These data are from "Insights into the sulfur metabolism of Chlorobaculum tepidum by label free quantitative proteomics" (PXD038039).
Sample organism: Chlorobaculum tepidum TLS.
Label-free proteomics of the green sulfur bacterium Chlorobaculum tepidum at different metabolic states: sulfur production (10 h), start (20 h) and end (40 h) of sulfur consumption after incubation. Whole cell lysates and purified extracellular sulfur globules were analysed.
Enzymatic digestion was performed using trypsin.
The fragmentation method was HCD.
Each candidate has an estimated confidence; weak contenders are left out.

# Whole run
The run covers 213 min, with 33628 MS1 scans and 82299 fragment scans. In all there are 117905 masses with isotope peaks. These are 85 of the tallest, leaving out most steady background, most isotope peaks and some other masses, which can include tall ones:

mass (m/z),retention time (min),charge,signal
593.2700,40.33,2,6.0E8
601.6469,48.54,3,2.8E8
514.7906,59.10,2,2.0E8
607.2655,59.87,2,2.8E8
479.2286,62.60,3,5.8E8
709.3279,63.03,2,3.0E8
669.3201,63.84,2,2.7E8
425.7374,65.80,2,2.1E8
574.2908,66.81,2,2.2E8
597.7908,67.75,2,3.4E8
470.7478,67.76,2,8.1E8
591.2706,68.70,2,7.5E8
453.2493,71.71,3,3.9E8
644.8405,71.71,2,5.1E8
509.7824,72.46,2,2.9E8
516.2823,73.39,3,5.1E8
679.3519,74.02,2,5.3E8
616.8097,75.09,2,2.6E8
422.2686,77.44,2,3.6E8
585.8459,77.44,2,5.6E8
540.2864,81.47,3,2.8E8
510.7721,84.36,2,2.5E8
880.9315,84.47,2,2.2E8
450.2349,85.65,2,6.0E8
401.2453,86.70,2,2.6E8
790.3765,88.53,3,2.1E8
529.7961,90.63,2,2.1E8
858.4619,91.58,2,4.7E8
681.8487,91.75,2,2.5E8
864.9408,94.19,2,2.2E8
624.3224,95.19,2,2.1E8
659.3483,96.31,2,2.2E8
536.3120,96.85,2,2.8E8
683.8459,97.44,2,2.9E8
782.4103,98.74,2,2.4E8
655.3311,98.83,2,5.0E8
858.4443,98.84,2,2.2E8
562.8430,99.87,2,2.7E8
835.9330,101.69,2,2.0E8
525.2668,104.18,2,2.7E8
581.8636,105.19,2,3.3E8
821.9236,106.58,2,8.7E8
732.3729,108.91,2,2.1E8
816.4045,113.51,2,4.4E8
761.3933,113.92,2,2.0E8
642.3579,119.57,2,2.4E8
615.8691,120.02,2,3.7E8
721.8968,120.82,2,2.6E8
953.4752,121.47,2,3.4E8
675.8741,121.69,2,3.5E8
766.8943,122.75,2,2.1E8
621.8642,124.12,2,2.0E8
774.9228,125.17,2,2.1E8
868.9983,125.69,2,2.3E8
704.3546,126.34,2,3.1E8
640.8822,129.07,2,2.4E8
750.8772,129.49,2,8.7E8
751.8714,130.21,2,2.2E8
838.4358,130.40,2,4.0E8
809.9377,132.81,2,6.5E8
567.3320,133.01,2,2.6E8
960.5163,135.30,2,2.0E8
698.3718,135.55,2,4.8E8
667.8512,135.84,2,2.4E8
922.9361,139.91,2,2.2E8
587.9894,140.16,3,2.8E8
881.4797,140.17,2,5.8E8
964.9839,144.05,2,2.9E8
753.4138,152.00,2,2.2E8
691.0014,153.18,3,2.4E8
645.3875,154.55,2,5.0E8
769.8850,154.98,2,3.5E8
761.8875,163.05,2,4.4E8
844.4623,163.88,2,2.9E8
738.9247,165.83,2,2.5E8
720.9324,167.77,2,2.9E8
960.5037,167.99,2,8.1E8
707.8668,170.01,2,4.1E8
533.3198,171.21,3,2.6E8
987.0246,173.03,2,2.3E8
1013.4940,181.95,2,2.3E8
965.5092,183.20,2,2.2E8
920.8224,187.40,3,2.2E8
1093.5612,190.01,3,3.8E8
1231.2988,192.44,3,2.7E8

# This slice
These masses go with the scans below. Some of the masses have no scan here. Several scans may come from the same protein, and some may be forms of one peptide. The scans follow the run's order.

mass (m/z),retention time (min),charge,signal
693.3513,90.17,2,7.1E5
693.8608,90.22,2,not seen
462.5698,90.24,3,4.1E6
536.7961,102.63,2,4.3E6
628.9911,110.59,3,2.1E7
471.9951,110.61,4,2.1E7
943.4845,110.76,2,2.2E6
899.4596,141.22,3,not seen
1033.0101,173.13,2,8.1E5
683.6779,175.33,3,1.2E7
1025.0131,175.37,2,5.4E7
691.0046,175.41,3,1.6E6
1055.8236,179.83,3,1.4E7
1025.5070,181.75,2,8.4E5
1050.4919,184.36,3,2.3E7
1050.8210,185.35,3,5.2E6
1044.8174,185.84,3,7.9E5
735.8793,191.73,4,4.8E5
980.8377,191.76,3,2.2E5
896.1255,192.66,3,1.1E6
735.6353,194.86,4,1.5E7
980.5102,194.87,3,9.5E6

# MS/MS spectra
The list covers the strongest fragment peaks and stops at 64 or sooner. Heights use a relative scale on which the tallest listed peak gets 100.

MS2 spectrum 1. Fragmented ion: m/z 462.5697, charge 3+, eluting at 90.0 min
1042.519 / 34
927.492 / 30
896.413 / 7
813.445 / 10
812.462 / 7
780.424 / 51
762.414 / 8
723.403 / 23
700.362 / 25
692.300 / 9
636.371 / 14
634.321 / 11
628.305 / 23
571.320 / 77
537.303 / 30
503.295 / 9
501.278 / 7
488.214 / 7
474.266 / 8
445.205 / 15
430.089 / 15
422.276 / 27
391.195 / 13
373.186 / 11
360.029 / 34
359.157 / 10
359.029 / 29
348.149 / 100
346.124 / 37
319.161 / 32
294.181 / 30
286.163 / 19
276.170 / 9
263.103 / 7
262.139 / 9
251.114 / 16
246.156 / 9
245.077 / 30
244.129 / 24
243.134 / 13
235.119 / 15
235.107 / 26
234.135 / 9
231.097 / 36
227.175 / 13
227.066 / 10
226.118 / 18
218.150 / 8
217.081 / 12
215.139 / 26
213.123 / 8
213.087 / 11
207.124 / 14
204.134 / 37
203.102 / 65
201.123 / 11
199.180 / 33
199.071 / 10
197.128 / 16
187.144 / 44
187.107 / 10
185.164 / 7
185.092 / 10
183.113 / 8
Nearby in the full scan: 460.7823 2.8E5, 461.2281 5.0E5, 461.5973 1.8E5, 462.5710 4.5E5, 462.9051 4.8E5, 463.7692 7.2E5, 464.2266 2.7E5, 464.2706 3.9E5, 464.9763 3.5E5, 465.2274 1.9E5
Peak assignments: 187.144: a2; 197.128: b2-H2O; 215.139: b2; 226.118: GSV-H2O internal; 244.129: GSV internal; 276.170: y2-H2O; 294.181: y2; 346.124: TED internal; 359.157: GSVD internal; 391.195: y10^3; 422.276: y3; 537.303: y4; 636.371: y5; 723.403: y6; 762.414: y7-H2O; 780.424: y7; 927.492: y8; 1042.519: y9
Assignment: ITEDFGSVDKFK
Assignment confidence: almost certain, 99%
Other possibilities: n/a
Source protein: Superoxide dismutase (sodB, Q8KD44)

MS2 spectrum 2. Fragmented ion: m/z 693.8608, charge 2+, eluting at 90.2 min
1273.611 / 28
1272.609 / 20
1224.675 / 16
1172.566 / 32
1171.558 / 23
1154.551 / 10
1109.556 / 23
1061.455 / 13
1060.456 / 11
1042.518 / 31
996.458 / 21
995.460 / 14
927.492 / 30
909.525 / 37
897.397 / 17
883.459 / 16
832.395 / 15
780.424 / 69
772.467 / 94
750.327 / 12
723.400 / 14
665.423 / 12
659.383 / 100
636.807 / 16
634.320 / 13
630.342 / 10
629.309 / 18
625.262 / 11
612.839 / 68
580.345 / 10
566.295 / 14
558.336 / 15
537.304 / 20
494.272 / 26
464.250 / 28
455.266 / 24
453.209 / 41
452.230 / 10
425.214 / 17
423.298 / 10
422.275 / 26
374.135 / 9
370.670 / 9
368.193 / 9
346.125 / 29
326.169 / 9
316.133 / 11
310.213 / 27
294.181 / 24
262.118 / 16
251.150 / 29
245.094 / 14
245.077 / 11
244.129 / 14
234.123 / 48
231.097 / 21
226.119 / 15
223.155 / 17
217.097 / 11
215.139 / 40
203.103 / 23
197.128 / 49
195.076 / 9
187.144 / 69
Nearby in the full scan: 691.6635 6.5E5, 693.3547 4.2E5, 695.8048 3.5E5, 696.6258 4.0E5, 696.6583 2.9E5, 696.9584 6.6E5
Peak assignments: 187.144: a2; 197.128: b2-H2O; 215.139: b2; 226.119: GSV-H2O internal; 244.129: GSV internal; 294.181: y2; 326.169: b3-H2O; 346.125: TED internal; 422.275: y3; 464.250: y8^2; 537.304: y4; 636.807: y11^2; 723.400: y6; 750.327: b7; 780.424: y7; 927.492: y8; 1042.518: y9; 1171.558: y10; 1172.566: y10 iso1; 1272.609: y11; 1273.611: y11 iso1
Assignment: ITEDFGSVDKFK picked at isotope +1
Assignment confidence: highly likely, 90%
Other possibilities: n/a
Source protein: Superoxide dismutase (sodB, Q8KD44)

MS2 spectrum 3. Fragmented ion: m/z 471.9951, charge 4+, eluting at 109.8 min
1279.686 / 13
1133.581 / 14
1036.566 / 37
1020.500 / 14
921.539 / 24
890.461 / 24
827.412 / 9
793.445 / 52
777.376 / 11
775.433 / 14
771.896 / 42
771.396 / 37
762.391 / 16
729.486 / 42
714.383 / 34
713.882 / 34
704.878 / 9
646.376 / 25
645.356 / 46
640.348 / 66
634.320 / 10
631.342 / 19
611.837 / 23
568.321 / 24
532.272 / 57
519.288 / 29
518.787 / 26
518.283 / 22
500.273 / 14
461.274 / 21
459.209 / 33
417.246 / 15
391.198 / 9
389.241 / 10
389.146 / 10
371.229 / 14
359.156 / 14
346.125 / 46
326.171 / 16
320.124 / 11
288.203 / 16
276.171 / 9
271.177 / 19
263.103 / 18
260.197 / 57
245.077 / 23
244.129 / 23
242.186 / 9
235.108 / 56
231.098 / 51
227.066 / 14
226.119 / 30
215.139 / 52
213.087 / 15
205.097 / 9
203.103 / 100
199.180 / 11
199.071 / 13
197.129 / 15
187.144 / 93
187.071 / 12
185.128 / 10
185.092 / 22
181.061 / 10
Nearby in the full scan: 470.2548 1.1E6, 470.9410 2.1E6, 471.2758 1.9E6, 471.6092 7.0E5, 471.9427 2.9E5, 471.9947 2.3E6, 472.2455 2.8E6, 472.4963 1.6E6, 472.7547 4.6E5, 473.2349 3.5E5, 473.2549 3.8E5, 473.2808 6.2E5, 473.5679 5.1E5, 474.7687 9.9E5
Relative to scan 1, this peptide measures about 499.26 Da heavier. Recurring here: that scan's b2. Moved by the same mass: that scan's y2 to 793.445 (y6 here), y3 to 921.539 (y7 here), y4 to 1036.566 (y8 here), y7 to 1279.686 (y11 here).
Peak assignments: 187.144: a2; 197.129: b2-H2O; 203.103: TE-CO internal; 205.097: FG internal; 213.087: TE-H2O internal; 215.139: b2; 227.066: ED-H2O internal; 231.098: TE internal; 235.108: DF-CO internal; 242.186: y2-H2O; 244.129: DK internal; 245.077: ED internal; 260.197: y2; 263.103: DF internal; 276.171: KF internal; 320.124: DFG internal; 326.171: b3-H2O; 346.125: TED internal; 359.156: GSVD internal; 371.229: y3-H2O; 389.241: y3; 391.198: DKF internal; 459.209: b4; 461.274: y7^2; 500.273: y4-H2O; 518.283: y4; 518.787: y8^2; 519.288: y8^2 iso1; 568.321: y9^2; 611.837: y10^2; 631.342: y11-H2O^2; 640.348: y11^2; 646.376: y5; 704.878: y12-H2O^2; 713.882: y12^2; 714.383: y12^2 iso1; 762.391: y13-H2O^2; 771.396: y13^2; 771.896: y13^2 iso1; 775.433: y6-H2O; 793.445: y6; 921.539: y7; 1036.566: y8; 1279.686: y11
Assignment: ITEDFGSVDKFKEELK
Assignment confidence: almost certain, 99%
Other possibilities: n/a
Source protein: Superoxide dismutase (sodB, Q8KD44)

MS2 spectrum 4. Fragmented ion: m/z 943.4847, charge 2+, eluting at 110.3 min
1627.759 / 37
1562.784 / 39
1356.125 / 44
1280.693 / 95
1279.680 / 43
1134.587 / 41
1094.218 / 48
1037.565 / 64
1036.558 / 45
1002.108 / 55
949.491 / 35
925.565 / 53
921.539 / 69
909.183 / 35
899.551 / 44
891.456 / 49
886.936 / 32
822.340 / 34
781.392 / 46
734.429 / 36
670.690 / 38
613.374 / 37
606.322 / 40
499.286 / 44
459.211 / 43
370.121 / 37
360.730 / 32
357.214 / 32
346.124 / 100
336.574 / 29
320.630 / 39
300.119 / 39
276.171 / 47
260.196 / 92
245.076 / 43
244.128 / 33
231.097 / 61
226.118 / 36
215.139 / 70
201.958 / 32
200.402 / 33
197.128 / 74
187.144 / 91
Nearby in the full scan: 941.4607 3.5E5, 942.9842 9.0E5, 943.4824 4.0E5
Peak assignments: 187.144: a2; 197.128: b2-H2O; 215.139: b2; 226.118: GSV-H2O internal; 244.128: GSV internal; 260.196: y2; 346.124: TED internal; 459.211: b4; 921.539: y7; 1036.558: y8; 1037.565: y8 iso1; 1279.680: y11; 1280.693: y11 iso1
Assignment: ITEDFGSVDKFKEELK picked at isotope +1
Assignment confidence: highly likely, 90%
Other possibilities: n/a
Source protein: Superoxide dismutase (sodB, Q8KD44)

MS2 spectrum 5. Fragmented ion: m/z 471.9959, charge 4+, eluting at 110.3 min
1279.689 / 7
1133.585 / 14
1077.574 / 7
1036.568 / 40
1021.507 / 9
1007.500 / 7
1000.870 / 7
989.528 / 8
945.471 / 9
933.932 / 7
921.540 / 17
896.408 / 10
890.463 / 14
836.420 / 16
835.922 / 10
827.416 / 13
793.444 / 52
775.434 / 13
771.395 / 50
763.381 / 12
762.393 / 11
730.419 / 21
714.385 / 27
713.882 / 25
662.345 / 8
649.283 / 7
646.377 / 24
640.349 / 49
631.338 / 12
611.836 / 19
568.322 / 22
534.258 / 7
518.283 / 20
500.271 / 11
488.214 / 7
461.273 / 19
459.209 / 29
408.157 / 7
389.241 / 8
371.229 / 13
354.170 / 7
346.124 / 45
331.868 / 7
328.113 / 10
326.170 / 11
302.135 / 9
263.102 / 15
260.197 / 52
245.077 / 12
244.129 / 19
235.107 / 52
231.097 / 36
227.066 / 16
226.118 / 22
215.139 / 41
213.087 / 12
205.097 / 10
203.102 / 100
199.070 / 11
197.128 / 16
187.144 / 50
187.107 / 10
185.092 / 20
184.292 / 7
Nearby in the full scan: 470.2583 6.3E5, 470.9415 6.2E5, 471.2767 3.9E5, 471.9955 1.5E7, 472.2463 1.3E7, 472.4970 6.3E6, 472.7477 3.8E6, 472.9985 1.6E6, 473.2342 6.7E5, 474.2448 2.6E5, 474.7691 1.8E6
The same precursor as scan 3. The peaks in common include that scan's y7^2, y8, y9^2, y10^2, y11, y11^2, y12^2 and y13^2.
Peak assignments: 187.107: SV internal; 187.144: a2; 197.128: b2-H2O; 203.102: TE-CO internal; 205.097: FG internal; 213.087: TE-H2O internal; 215.139: b2; 227.066: ED-H2O internal; 231.097: TE internal; 235.107: DF-CO internal; 244.129: DK internal; 245.077: ED internal; 260.197: y2; 263.102: DF internal; 302.135: SVD internal; 326.170: b3-H2O; 328.113: TED-H2O internal; 346.124: TED internal; 371.229: y3-H2O; 389.241: y3; 459.209: b4; 461.273: y7^2; 500.271: y4-H2O; 518.283: y4; 534.258: FKEE internal; 568.322: y9^2; 611.836: y10^2; 631.338: y11-H2O^2; 640.349: y11^2; 646.377: y5; 713.882: y12^2; 714.385: y12^2 iso1; 762.393: y13-H2O^2; 771.395: y13^2; 775.434: y6-H2O; 793.444: y6; 835.922: y14^2; 836.420: y14^2 iso1; 921.540: y7; 1036.568: y8; 1279.689: y11
Assignment: ITEDFGSVDKFKEELK
Assignment confidence: almost certain, 99%
Other possibilities: n/a
Source protein: Superoxide dismutase (sodB, Q8KD44)

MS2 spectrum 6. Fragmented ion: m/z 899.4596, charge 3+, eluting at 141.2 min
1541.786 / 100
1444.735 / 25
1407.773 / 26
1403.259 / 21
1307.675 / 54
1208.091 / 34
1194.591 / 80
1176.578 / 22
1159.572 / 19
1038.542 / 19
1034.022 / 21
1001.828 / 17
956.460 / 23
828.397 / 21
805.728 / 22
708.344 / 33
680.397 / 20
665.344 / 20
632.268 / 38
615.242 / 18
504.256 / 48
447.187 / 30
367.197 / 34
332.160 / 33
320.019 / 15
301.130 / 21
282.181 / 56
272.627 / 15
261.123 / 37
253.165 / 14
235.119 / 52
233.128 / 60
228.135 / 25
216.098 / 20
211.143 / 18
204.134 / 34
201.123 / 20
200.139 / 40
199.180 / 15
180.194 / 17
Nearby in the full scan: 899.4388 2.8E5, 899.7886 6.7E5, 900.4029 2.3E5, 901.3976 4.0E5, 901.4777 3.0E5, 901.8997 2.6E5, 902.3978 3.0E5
Peak assignments: 201.123: IS internal; 204.134: y2; 211.143: LP internal; 216.098: NT internal; 233.128: PY-CO internal; 235.119: PH internal; 261.123: PY internal; 282.181: b3; 301.130: HY internal; 332.160: PYA internal; 367.197: y3; 447.187: PYAD internal; 504.256: y4; 632.268: PYADNA internal; 708.344: y6; 805.728: y22^3; 1159.572: y21^2; 1176.578: y11-H2O; 1194.591: y11; 1208.091: y22^2; 1307.675: y12; 1444.735: y13; 1541.786: y14
Assignment: PALPYADNALEPHISANTIGFHYGK
Assignment confidence: highly likely, 90%
Other possibilities: n/a
Source protein: Superoxide dismutase (sodB, Q8KD44)

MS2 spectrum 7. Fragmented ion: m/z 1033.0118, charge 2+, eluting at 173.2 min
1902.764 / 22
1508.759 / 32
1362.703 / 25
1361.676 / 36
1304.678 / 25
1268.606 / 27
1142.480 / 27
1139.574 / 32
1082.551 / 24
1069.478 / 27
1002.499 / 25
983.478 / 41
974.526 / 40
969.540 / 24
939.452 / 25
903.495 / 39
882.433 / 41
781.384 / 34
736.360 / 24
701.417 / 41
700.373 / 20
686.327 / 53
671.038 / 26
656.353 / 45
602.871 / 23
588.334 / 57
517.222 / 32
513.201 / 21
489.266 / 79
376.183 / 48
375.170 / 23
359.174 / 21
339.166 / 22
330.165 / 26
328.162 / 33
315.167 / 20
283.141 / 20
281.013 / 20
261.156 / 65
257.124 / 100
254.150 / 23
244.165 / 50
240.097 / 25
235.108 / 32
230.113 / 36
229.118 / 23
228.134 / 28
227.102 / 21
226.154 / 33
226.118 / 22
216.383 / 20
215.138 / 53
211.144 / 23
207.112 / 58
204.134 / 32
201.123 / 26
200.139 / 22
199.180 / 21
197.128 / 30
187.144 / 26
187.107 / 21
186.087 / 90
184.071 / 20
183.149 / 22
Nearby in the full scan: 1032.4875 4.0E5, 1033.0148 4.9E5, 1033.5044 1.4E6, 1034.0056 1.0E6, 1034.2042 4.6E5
Peak assignments: 186.087: b2; 187.107: y2-NH3; 204.134: y2; 240.097: b3-NH3; 257.124: b3; 261.156: y3; 315.167: AAAT internal; 328.162: b4; 376.183: y4; 489.266: y5; 517.222: GWAW[Oxidation] internal; 588.334: y6; 686.327: b7-H2O; 701.417: y7; 903.495: y8; 974.526: y9; 1361.676: y13; 1508.759: y14
Assignment: NAAATQFGSGWAW[Oxidation]LVLDGGK
Assignment confidence: highly likely, 90%
Other possibilities: n/a
Source protein: Superoxide dismutase (sodB, Q8KD44)

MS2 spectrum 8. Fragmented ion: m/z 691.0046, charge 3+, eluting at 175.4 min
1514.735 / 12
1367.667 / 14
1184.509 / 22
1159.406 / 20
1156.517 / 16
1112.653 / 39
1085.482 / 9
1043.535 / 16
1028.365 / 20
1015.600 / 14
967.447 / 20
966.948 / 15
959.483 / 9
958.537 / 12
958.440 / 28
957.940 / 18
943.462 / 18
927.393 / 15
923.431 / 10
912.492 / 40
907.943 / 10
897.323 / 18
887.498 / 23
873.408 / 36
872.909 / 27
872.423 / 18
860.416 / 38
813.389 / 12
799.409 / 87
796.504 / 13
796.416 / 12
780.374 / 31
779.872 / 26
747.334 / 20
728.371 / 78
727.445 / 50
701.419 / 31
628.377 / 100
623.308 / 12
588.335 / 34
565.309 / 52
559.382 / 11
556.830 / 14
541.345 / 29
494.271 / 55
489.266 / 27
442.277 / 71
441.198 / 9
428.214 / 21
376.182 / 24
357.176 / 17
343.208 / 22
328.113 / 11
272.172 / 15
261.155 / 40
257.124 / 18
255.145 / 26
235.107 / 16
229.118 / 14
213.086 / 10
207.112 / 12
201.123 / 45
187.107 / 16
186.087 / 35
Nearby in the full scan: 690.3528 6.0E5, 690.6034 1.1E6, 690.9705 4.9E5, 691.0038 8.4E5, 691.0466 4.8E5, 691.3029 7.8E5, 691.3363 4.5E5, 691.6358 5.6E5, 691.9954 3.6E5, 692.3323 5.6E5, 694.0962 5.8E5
Peak assignments: -
Assignment: not identified

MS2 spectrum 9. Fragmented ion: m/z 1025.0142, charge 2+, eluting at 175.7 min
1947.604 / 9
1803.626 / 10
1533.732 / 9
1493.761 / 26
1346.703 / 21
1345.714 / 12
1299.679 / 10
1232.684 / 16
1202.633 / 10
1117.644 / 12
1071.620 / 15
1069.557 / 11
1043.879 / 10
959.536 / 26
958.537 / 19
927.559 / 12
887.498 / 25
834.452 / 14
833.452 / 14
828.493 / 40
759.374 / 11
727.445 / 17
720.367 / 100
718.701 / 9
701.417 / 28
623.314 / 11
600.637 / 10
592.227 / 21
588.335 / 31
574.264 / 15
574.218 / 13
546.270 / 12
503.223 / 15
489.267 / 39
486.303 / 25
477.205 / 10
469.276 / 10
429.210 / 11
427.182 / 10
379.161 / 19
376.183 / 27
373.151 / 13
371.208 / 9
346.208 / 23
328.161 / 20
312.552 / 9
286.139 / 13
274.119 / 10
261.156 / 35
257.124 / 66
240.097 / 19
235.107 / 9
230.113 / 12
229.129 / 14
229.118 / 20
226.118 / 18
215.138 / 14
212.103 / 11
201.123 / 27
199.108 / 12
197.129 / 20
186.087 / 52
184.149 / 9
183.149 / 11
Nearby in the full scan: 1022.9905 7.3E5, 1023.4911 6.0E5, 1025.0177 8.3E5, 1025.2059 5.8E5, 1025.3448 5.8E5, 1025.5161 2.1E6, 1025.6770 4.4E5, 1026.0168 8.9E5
Relative to scan 7, the neutral mass is about 16.00 Da lighter. Recurring here: that scan's b2, b3, b4, y3, y4, y5, y6 and y7. Moved by the same mass: scan 7's y8 to 887.498, y9 to 958.537.
Peak assignments: 186.087: b2; 229.129: a3; 240.097: b3-NH3; 257.124: b3; 261.156: y3; 286.139: LDG internal; 328.161: b4; 371.208: AWL internal; 376.183: y4; 429.210: b5; 489.267: y5; 588.335: y6; 701.417: y7; 887.498: y8; 958.537: y9
Assignment: NAAATQFGSGWAWLVLDGGK
Assignment confidence: almost certain, 99%
Other possibilities: n/a
Source protein: Superoxide dismutase (sodB, Q8KD44)
Probably mixed in: DIDTM[Oxidation]ILDGLIIPGGYGAAK [z=2] - 229.118: b2; 346.208: y4; 592.227: b5; 623.314: y7; 720.367: y8; 833.452: y9

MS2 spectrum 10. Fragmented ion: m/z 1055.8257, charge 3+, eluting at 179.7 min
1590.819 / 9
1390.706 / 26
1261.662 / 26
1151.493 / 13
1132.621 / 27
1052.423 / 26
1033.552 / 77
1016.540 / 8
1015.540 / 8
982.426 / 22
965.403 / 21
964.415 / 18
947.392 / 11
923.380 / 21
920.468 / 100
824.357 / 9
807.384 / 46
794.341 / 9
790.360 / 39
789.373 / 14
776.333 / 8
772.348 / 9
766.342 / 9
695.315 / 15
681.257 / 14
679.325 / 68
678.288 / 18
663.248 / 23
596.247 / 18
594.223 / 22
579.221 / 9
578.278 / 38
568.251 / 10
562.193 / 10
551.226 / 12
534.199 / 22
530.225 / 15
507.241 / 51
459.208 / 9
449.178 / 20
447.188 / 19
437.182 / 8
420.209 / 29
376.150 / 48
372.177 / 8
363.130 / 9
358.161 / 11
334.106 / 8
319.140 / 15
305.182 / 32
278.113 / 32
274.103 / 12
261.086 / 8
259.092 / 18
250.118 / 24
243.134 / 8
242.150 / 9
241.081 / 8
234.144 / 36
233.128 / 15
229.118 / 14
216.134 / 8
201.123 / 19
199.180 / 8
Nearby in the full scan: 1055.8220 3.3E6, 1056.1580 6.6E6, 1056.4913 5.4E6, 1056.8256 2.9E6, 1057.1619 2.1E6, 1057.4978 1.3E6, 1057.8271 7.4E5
Peak assignments: 201.123: SL internal; 216.134: y2-H2O; 229.118: VE internal; 234.144: y2; 241.081: EE-H2O internal; 242.150: IQ internal; 243.134: LE internal; 250.118: a2; 259.092: EE internal; 261.086: b2-NH3; 274.103: ASD internal; 278.113: b2; 305.182: y3; 319.140: NGF internal; 334.106: DAM[Oxidation] internal; 358.161: EEV internal; 372.177: LEE internal; 376.150: PYD internal; 420.209: y4; 447.188: PYDA internal; 449.178: b4; 459.208: SLEE internal; 507.241: y5; 568.251: a5; 578.278: y6; 579.221: b5-NH3; 594.223: PYDAM[Oxidation] internal; 596.247: b5; 678.288: b6-NH3; 679.325: y7; 681.257: PYDAM[Oxidation]S internal; 695.315: b6; 789.373: y8-H2O; 790.360: y8-NH3; 807.384: y8; 824.357: b7; 920.468: y9; 964.415: b9-H2O; 965.403: b9-NH3; 982.426: b9; 1015.540: y10-H2O; 1016.540: y10-H2O iso1; 1033.552: y10; 1132.621: y11; 1261.662: y12; 1390.706: y13; 1590.819: y15
Assignment: NYNGFVEGTPYDAM[Oxidation]SLEEVIIQTASDASK
Assignment confidence: almost certain, 99%
Other possibilities: n/a
Source protein: Superoxide dismutase (sodB, Q8KD44)

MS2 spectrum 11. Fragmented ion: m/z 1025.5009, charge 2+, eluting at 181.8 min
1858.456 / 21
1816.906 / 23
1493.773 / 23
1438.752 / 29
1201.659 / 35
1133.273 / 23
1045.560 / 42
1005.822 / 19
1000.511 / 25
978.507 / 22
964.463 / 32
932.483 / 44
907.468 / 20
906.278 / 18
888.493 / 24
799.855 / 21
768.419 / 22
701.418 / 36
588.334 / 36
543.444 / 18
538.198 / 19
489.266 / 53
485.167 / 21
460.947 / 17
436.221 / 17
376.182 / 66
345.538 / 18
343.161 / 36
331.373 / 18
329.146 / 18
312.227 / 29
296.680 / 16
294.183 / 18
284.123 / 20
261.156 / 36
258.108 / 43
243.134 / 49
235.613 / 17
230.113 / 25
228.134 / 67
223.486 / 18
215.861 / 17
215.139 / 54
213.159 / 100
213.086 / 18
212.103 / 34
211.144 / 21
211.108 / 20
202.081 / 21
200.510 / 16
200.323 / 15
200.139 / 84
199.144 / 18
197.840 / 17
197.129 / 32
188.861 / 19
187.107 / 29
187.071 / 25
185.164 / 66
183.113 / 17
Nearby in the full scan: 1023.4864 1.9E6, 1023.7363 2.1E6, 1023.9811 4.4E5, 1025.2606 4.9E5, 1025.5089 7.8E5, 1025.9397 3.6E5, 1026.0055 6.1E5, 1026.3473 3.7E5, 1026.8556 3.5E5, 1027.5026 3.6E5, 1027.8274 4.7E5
Against scan 9, the neutral mass is about 0.97 Da heavier. Recurring here: scan 9's y3, y4, y5, y6 and y7.
Peak assignments: 187.071: b2; 187.107: y2-NH3; 202.081: GSG internal; 230.113: a3; 258.108: b3; 261.156: y3; 329.146: b4; 343.161: LDGG internal; 376.182: y4; 489.266: y5; 588.334: y6; 701.418: y7
Assignment: N[Deamidated]AAATQFGSGWAWLVLDGGK
Assignment confidence: highly likely, 90%
Other possibilities: n/a
Source protein: Superoxide dismutase (sodB, Q8KD44)

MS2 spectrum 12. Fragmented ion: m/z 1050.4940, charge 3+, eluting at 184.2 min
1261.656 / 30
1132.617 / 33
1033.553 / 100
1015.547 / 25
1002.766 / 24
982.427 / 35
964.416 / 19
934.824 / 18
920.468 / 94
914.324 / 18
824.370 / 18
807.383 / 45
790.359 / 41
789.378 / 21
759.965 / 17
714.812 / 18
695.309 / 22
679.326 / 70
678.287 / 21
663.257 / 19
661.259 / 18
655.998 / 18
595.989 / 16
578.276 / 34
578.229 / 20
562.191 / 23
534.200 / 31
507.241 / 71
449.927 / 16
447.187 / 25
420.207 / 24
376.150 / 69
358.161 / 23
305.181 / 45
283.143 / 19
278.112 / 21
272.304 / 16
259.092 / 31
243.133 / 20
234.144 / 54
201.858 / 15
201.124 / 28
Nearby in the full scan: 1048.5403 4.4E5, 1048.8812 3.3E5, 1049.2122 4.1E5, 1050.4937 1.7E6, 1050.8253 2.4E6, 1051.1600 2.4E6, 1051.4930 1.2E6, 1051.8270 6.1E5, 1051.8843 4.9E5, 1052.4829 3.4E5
Relative to scan 10, this peptide measures about 16.00 Da lighter. The peaks in common include that scan's y5, y6, y7, y8, y9, y10, y11 and y12.
Peak assignments: 201.124: SL internal; 234.144: y2; 243.133: LE internal; 259.092: EE internal; 278.112: b2; 305.181: y3; 358.161: EEV internal; 376.150: PYD internal; 420.207: y4; 447.187: PYDA internal; 507.241: y5; 578.229: b5-H2O; 578.276: y6; 678.287: b6-NH3; 679.326: y7; 695.309: b6; 789.378: y8-H2O; 790.359: y8-NH3; 807.383: y8; 920.468: y9; 964.416: b9-H2O; 982.427: b9; 1015.547: y10-H2O; 1033.553: y10; 1132.617: y11; 1261.656: y12
Assignment: NYNGFVEGTPYDAMSLEEVIIQTASDASK
Assignment confidence: almost certain, 99%
Other possibilities: n/a
Source protein: Superoxide dismutase (sodB, Q8KD44)

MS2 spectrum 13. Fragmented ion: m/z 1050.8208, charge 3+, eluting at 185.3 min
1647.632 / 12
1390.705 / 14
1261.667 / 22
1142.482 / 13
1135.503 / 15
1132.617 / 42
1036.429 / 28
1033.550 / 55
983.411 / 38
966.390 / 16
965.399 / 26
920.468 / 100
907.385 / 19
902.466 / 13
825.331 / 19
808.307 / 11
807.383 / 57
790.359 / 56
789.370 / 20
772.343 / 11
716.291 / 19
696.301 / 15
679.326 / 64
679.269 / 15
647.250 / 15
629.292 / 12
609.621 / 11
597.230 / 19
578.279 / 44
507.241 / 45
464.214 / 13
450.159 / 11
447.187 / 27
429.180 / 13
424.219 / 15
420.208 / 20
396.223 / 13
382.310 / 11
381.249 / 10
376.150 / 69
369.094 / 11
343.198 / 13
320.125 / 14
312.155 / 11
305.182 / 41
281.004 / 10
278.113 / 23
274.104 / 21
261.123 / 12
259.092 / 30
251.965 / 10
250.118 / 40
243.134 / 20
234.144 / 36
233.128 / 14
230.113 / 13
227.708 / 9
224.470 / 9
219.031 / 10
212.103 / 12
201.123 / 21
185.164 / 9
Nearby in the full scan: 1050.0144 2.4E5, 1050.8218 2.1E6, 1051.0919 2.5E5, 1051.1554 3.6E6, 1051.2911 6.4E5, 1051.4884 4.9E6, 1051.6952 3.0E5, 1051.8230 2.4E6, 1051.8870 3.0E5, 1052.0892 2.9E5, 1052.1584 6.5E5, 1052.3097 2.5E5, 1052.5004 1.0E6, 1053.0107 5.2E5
Relative to scan 12, the neutral mass is about 0.98 Da heavier. Shared peaks include that scan's y5, y6, y7, y8, y9, y10, y11 and y12. Moved by the same mass: scan 12's b6 to 696.301, b9 to 983.411.
Peak assignments: 201.123: SL internal; 212.103: QT-H2O internal; 230.113: QT internal; 233.128: PY-CO internal; 234.144: y2; 243.134: LE internal; 250.118: a2; 259.092: EE internal; 261.123: PY internal; 274.104: ASD internal; 278.113: b2; 305.182: y3; 320.125: N[Deamidated]GF internal; 343.198: IQT internal; 376.150: PYD internal; 420.208: y4; 447.187: PYDA internal; 450.159: b4; 507.241: y5; 578.279: y6; 597.230: b5; 679.269: b6-NH3; 679.326: y7; 696.301: b6; 789.370: y8-H2O; 790.359: y8-NH3; 807.383: y8; 808.307: b7-NH3; 902.466: y9-H2O; 920.468: y9; 965.399: b9-H2O; 966.390: b9-NH3; 983.411: b9; 1033.550: y10; 1132.617: y11; 1261.667: y12; 1390.705: y13
Assignment: NYN[Deamidated]GFVEGTPYDAMSLEEVIIQTASDASK
Assignment confidence: highly likely, 95%
Other possibilities: n/a
Source protein: Superoxide dismutase (sodB, Q8KD44)

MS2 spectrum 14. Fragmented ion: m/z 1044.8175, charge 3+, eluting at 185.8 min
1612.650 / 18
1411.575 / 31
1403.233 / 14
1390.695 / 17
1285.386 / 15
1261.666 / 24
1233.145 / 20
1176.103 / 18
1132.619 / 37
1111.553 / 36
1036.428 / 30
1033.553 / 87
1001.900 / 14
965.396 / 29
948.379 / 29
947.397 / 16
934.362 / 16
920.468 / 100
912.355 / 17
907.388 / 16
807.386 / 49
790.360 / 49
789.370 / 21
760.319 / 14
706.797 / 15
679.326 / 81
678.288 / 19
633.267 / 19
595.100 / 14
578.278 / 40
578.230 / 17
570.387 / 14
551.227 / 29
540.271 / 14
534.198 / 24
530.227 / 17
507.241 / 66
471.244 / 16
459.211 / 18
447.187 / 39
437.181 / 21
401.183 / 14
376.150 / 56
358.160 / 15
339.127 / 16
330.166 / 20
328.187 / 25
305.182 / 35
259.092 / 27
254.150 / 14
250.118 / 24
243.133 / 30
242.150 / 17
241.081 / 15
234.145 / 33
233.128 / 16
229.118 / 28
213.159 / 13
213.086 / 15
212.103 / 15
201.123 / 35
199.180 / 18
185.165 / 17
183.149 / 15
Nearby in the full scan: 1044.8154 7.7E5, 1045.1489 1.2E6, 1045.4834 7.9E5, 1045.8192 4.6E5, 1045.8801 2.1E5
Peak assignments: 185.165: VI-CO internal; 201.123: SL internal; 213.159: VI internal; 229.118: VE internal; 234.145: y2; 241.081: EE-H2O internal; 242.150: IQ internal; 243.133: LE internal; 259.092: EE internal; 305.182: y3; 330.166: SLE internal; 358.160: EEV internal; 376.150: PYD internal; 447.187: PYDA internal; 459.211: SLEE internal; 471.244: LEEV internal; 507.241: y5; 578.230: PYDAM internal; 578.278: y6; 678.288: b6; 679.326: y7; 789.370: y8-H2O; 790.360: y8-NH3; 807.386: y8; 920.468: y9; 947.397: b9-H2O; 948.379: b9-NH3; 965.396: b9; 1033.553: y10; 1132.619: y11; 1261.666: y12; 1390.695: y13; 1411.575: b13
Assignment: N[Ammonia-loss]YNGFVEGTPYDAMSLEEVIIQTASDASK
Assignment confidence: less likely, 35%
Other possibilities: NYN[Ammonia-loss]GFVEGTPYDAMSLEEVIIQTASDASK [less likely, 35%]
Localization is not certain.
Source protein: Superoxide dismutase (sodB, Q8KD44), if the peptide is right

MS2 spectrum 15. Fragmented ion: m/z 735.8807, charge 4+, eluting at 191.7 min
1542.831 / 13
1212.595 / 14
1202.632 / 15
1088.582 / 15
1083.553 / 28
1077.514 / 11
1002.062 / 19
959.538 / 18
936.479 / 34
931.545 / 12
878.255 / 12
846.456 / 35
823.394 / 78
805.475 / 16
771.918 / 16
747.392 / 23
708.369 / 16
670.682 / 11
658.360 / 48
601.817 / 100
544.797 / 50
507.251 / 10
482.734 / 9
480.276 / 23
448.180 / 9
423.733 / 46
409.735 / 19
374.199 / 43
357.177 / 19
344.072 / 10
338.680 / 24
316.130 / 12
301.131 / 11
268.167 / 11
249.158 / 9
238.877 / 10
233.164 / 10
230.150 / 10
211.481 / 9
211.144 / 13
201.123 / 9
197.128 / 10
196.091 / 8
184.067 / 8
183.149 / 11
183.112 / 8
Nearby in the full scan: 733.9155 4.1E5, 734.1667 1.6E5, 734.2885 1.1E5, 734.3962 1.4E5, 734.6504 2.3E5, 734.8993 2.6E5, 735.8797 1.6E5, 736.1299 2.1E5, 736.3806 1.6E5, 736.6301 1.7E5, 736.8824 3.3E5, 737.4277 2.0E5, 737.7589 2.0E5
Peak assignments: 201.123: y2-NH3; 301.131: NW internal; 316.130: WE internal; 338.680: b6^2; 357.177: IEN internal; 374.199: b7^2; 423.733: b8^2; 480.276: b9^2; 544.797: b10^2; 601.817: b11^2; 658.360: b12^2; 708.369: y7; 747.392: b7; 771.918: b14^2; 823.394: y8; 846.456: b8; 931.545: a9; 936.479: y9; 959.538: b9; 1083.553: y10; 1088.582: b10; 1202.632: b11; 1212.595: y11; 1542.831: b14
Assignment: RPDHVAAVIENLINWEFIN[Deamidated]ANYAAAK
Assignment confidence: highly likely, 95%
Other possibilities: n/a
Source protein: Superoxide dismutase (sodB, Q8KD44)

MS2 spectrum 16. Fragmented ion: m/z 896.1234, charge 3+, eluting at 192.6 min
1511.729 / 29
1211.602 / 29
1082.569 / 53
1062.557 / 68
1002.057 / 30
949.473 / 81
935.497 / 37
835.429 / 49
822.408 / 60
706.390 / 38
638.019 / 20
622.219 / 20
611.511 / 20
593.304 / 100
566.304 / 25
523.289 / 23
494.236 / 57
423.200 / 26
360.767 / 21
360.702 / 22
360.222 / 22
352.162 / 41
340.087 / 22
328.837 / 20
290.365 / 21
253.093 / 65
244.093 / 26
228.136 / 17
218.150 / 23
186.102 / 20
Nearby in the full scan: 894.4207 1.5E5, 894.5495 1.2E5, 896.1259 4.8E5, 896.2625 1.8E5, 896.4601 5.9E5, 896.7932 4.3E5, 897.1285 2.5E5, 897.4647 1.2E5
Peak assignments: 218.150: y2; 228.136: NL internal; 244.093: EN internal; 253.093: b2; 352.162: b3; 360.222: y4; 423.200: b4; 494.236: b5; 523.289: y5; 593.304: b6; 706.390: b7; 822.408: y8; 835.429: b8; 935.497: y9; 949.473: b9; 1062.557: b10; 1082.569: y10; 1211.602: y11; 1511.729: y13
Assignment: DHVAAVIENLINWEFINANYAAAK
Assignment confidence: almost certain, 99%
Other possibilities: n/a
Source protein: Superoxide dismutase (sodB, Q8KD44)

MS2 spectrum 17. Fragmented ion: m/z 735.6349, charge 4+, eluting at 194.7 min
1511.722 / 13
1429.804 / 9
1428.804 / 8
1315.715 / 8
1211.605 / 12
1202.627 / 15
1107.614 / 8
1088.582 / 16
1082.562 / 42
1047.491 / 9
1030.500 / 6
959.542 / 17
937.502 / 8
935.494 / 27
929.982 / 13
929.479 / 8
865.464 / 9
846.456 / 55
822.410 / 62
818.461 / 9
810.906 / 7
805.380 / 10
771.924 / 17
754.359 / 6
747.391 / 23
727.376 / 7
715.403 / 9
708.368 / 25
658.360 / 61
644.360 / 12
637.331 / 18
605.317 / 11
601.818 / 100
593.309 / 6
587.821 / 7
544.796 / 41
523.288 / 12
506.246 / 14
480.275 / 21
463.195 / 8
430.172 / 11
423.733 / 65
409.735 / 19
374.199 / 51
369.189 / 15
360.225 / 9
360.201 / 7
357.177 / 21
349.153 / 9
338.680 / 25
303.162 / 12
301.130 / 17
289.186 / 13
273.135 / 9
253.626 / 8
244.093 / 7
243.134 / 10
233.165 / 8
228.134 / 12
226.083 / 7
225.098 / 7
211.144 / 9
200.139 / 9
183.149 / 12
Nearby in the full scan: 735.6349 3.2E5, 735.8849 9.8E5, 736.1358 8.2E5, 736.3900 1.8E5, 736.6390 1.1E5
Compared with scan 15, the neutral mass is about 0.98 Da lighter. The peaks in common include that scan's b9^2, b10, b10^2, b11, b11^2, b12^2, b14^2 and y7. Shifted by that mass: scan 15's y8 to 822.410, y9 to 935.494, y10 to 1082.562, y11 to 1211.605.
Peak assignments: 200.139: y2-H2O; 226.083: EN-H2O internal; 228.134: NL internal; 243.134: IE internal; 244.093: EN internal; 253.626: b4^2; 273.135: NW-CO internal; 289.186: y3; 301.130: NW internal; 303.162: b5^2; 338.680: b6^2; 349.153: ANY internal; 357.177: IEN internal; 360.225: y4; 369.189: b3; 374.199: b7^2; 423.733: b8^2; 430.172: NWE internal; 463.195: WEF internal; 480.275: b9^2; 506.246: b4; 523.288: y5; 544.796: b10^2; 593.309: b11-NH3^2; 601.818: b11^2; 605.317: b5; 637.331: y6; 658.360: b12^2; 708.368: y7; 747.391: b7; 771.924: b14^2; 805.380: y8-NH3; 818.461: a8; 822.410: y8; 846.456: b8; 929.479: b16^2; 929.982: b16^2 iso1; 935.494: y9; 959.542: b9; 1082.562: y10; 1088.582: b10; 1202.627: b11; 1211.605: y11; 1315.715: b12; 1428.804: b13; 1429.804: b13 iso1; 1511.722: y13
Assignment: RPDHVAAVIENLINWEFINANYAAAK
Assignment confidence: almost certain, 99%
Other possibilities: n/a
Source protein: Superoxide dismutase (sodB, Q8KD44)

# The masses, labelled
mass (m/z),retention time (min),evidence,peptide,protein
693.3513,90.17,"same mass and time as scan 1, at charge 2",ITEDFGSVDKFK,sodB
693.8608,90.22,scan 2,ITEDFGSVDKFK picked at isotope +1,sodB
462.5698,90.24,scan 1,ITEDFGSVDKFK,sodB
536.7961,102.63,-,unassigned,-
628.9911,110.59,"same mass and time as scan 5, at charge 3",ITEDFGSVDKFKEELK,sodB
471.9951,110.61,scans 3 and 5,ITEDFGSVDKFKEELK,sodB
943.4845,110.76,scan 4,ITEDFGSVDKFKEELK picked at isotope +1,sodB
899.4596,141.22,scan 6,PALPYADNALEPHISANTIGFHYGK,sodB
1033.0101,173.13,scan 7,NAAATQFGSGWAW[Oxidation]LVLDGGK,sodB
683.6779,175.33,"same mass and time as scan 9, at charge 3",NAAATQFGSGWAWLVLDGGK,sodB
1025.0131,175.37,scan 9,NAAATQFGSGWAWLVLDGGK,sodB
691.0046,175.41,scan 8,unassigned,-
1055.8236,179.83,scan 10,NYNGFVEGTPYDAM[Oxidation]SLEEVIIQTASDASK,sodB
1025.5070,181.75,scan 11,N[Deamidated]AAATQFGSGWAWLVLDGGK,sodB
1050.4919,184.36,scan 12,NYNGFVEGTPYDAMSLEEVIIQTASDASK,sodB
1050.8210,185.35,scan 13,NYN[Deamidated]GFVEGTPYDAMSLEEVIIQTASDASK,sodB
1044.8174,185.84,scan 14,N[Ammonia-loss]YNGFVEGTPYDAMSLEEVIIQTASDASK (only a guess),"sodB, if the peptide is right"
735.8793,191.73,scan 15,RPDHVAAVIENLINWEFIN[Deamidated]ANYAAAK,sodB
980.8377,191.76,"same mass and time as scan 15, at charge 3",RPDHVAAVIENLINWEFIN[Deamidated]ANYAAAK,sodB
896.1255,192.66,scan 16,DHVAAVIENLINWEFINANYAAAK,sodB
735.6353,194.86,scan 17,RPDHVAAVIENLINWEFINANYAAAK,sodB
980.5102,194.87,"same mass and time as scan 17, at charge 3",RPDHVAAVIENLINWEFINANYAAAK,sodB

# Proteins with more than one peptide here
- Scans 1, 2, 3, 4, 5, 6, 7, 9, 10, 11, 12, 13, 15, 16 and 17: 7 peptides of Superoxide dismutase (sodB, Q8KD44). These scans cover residues 6-30, 38-66, 102-137 and 175-200 of its 200 residues. Scan 14 may belong here too.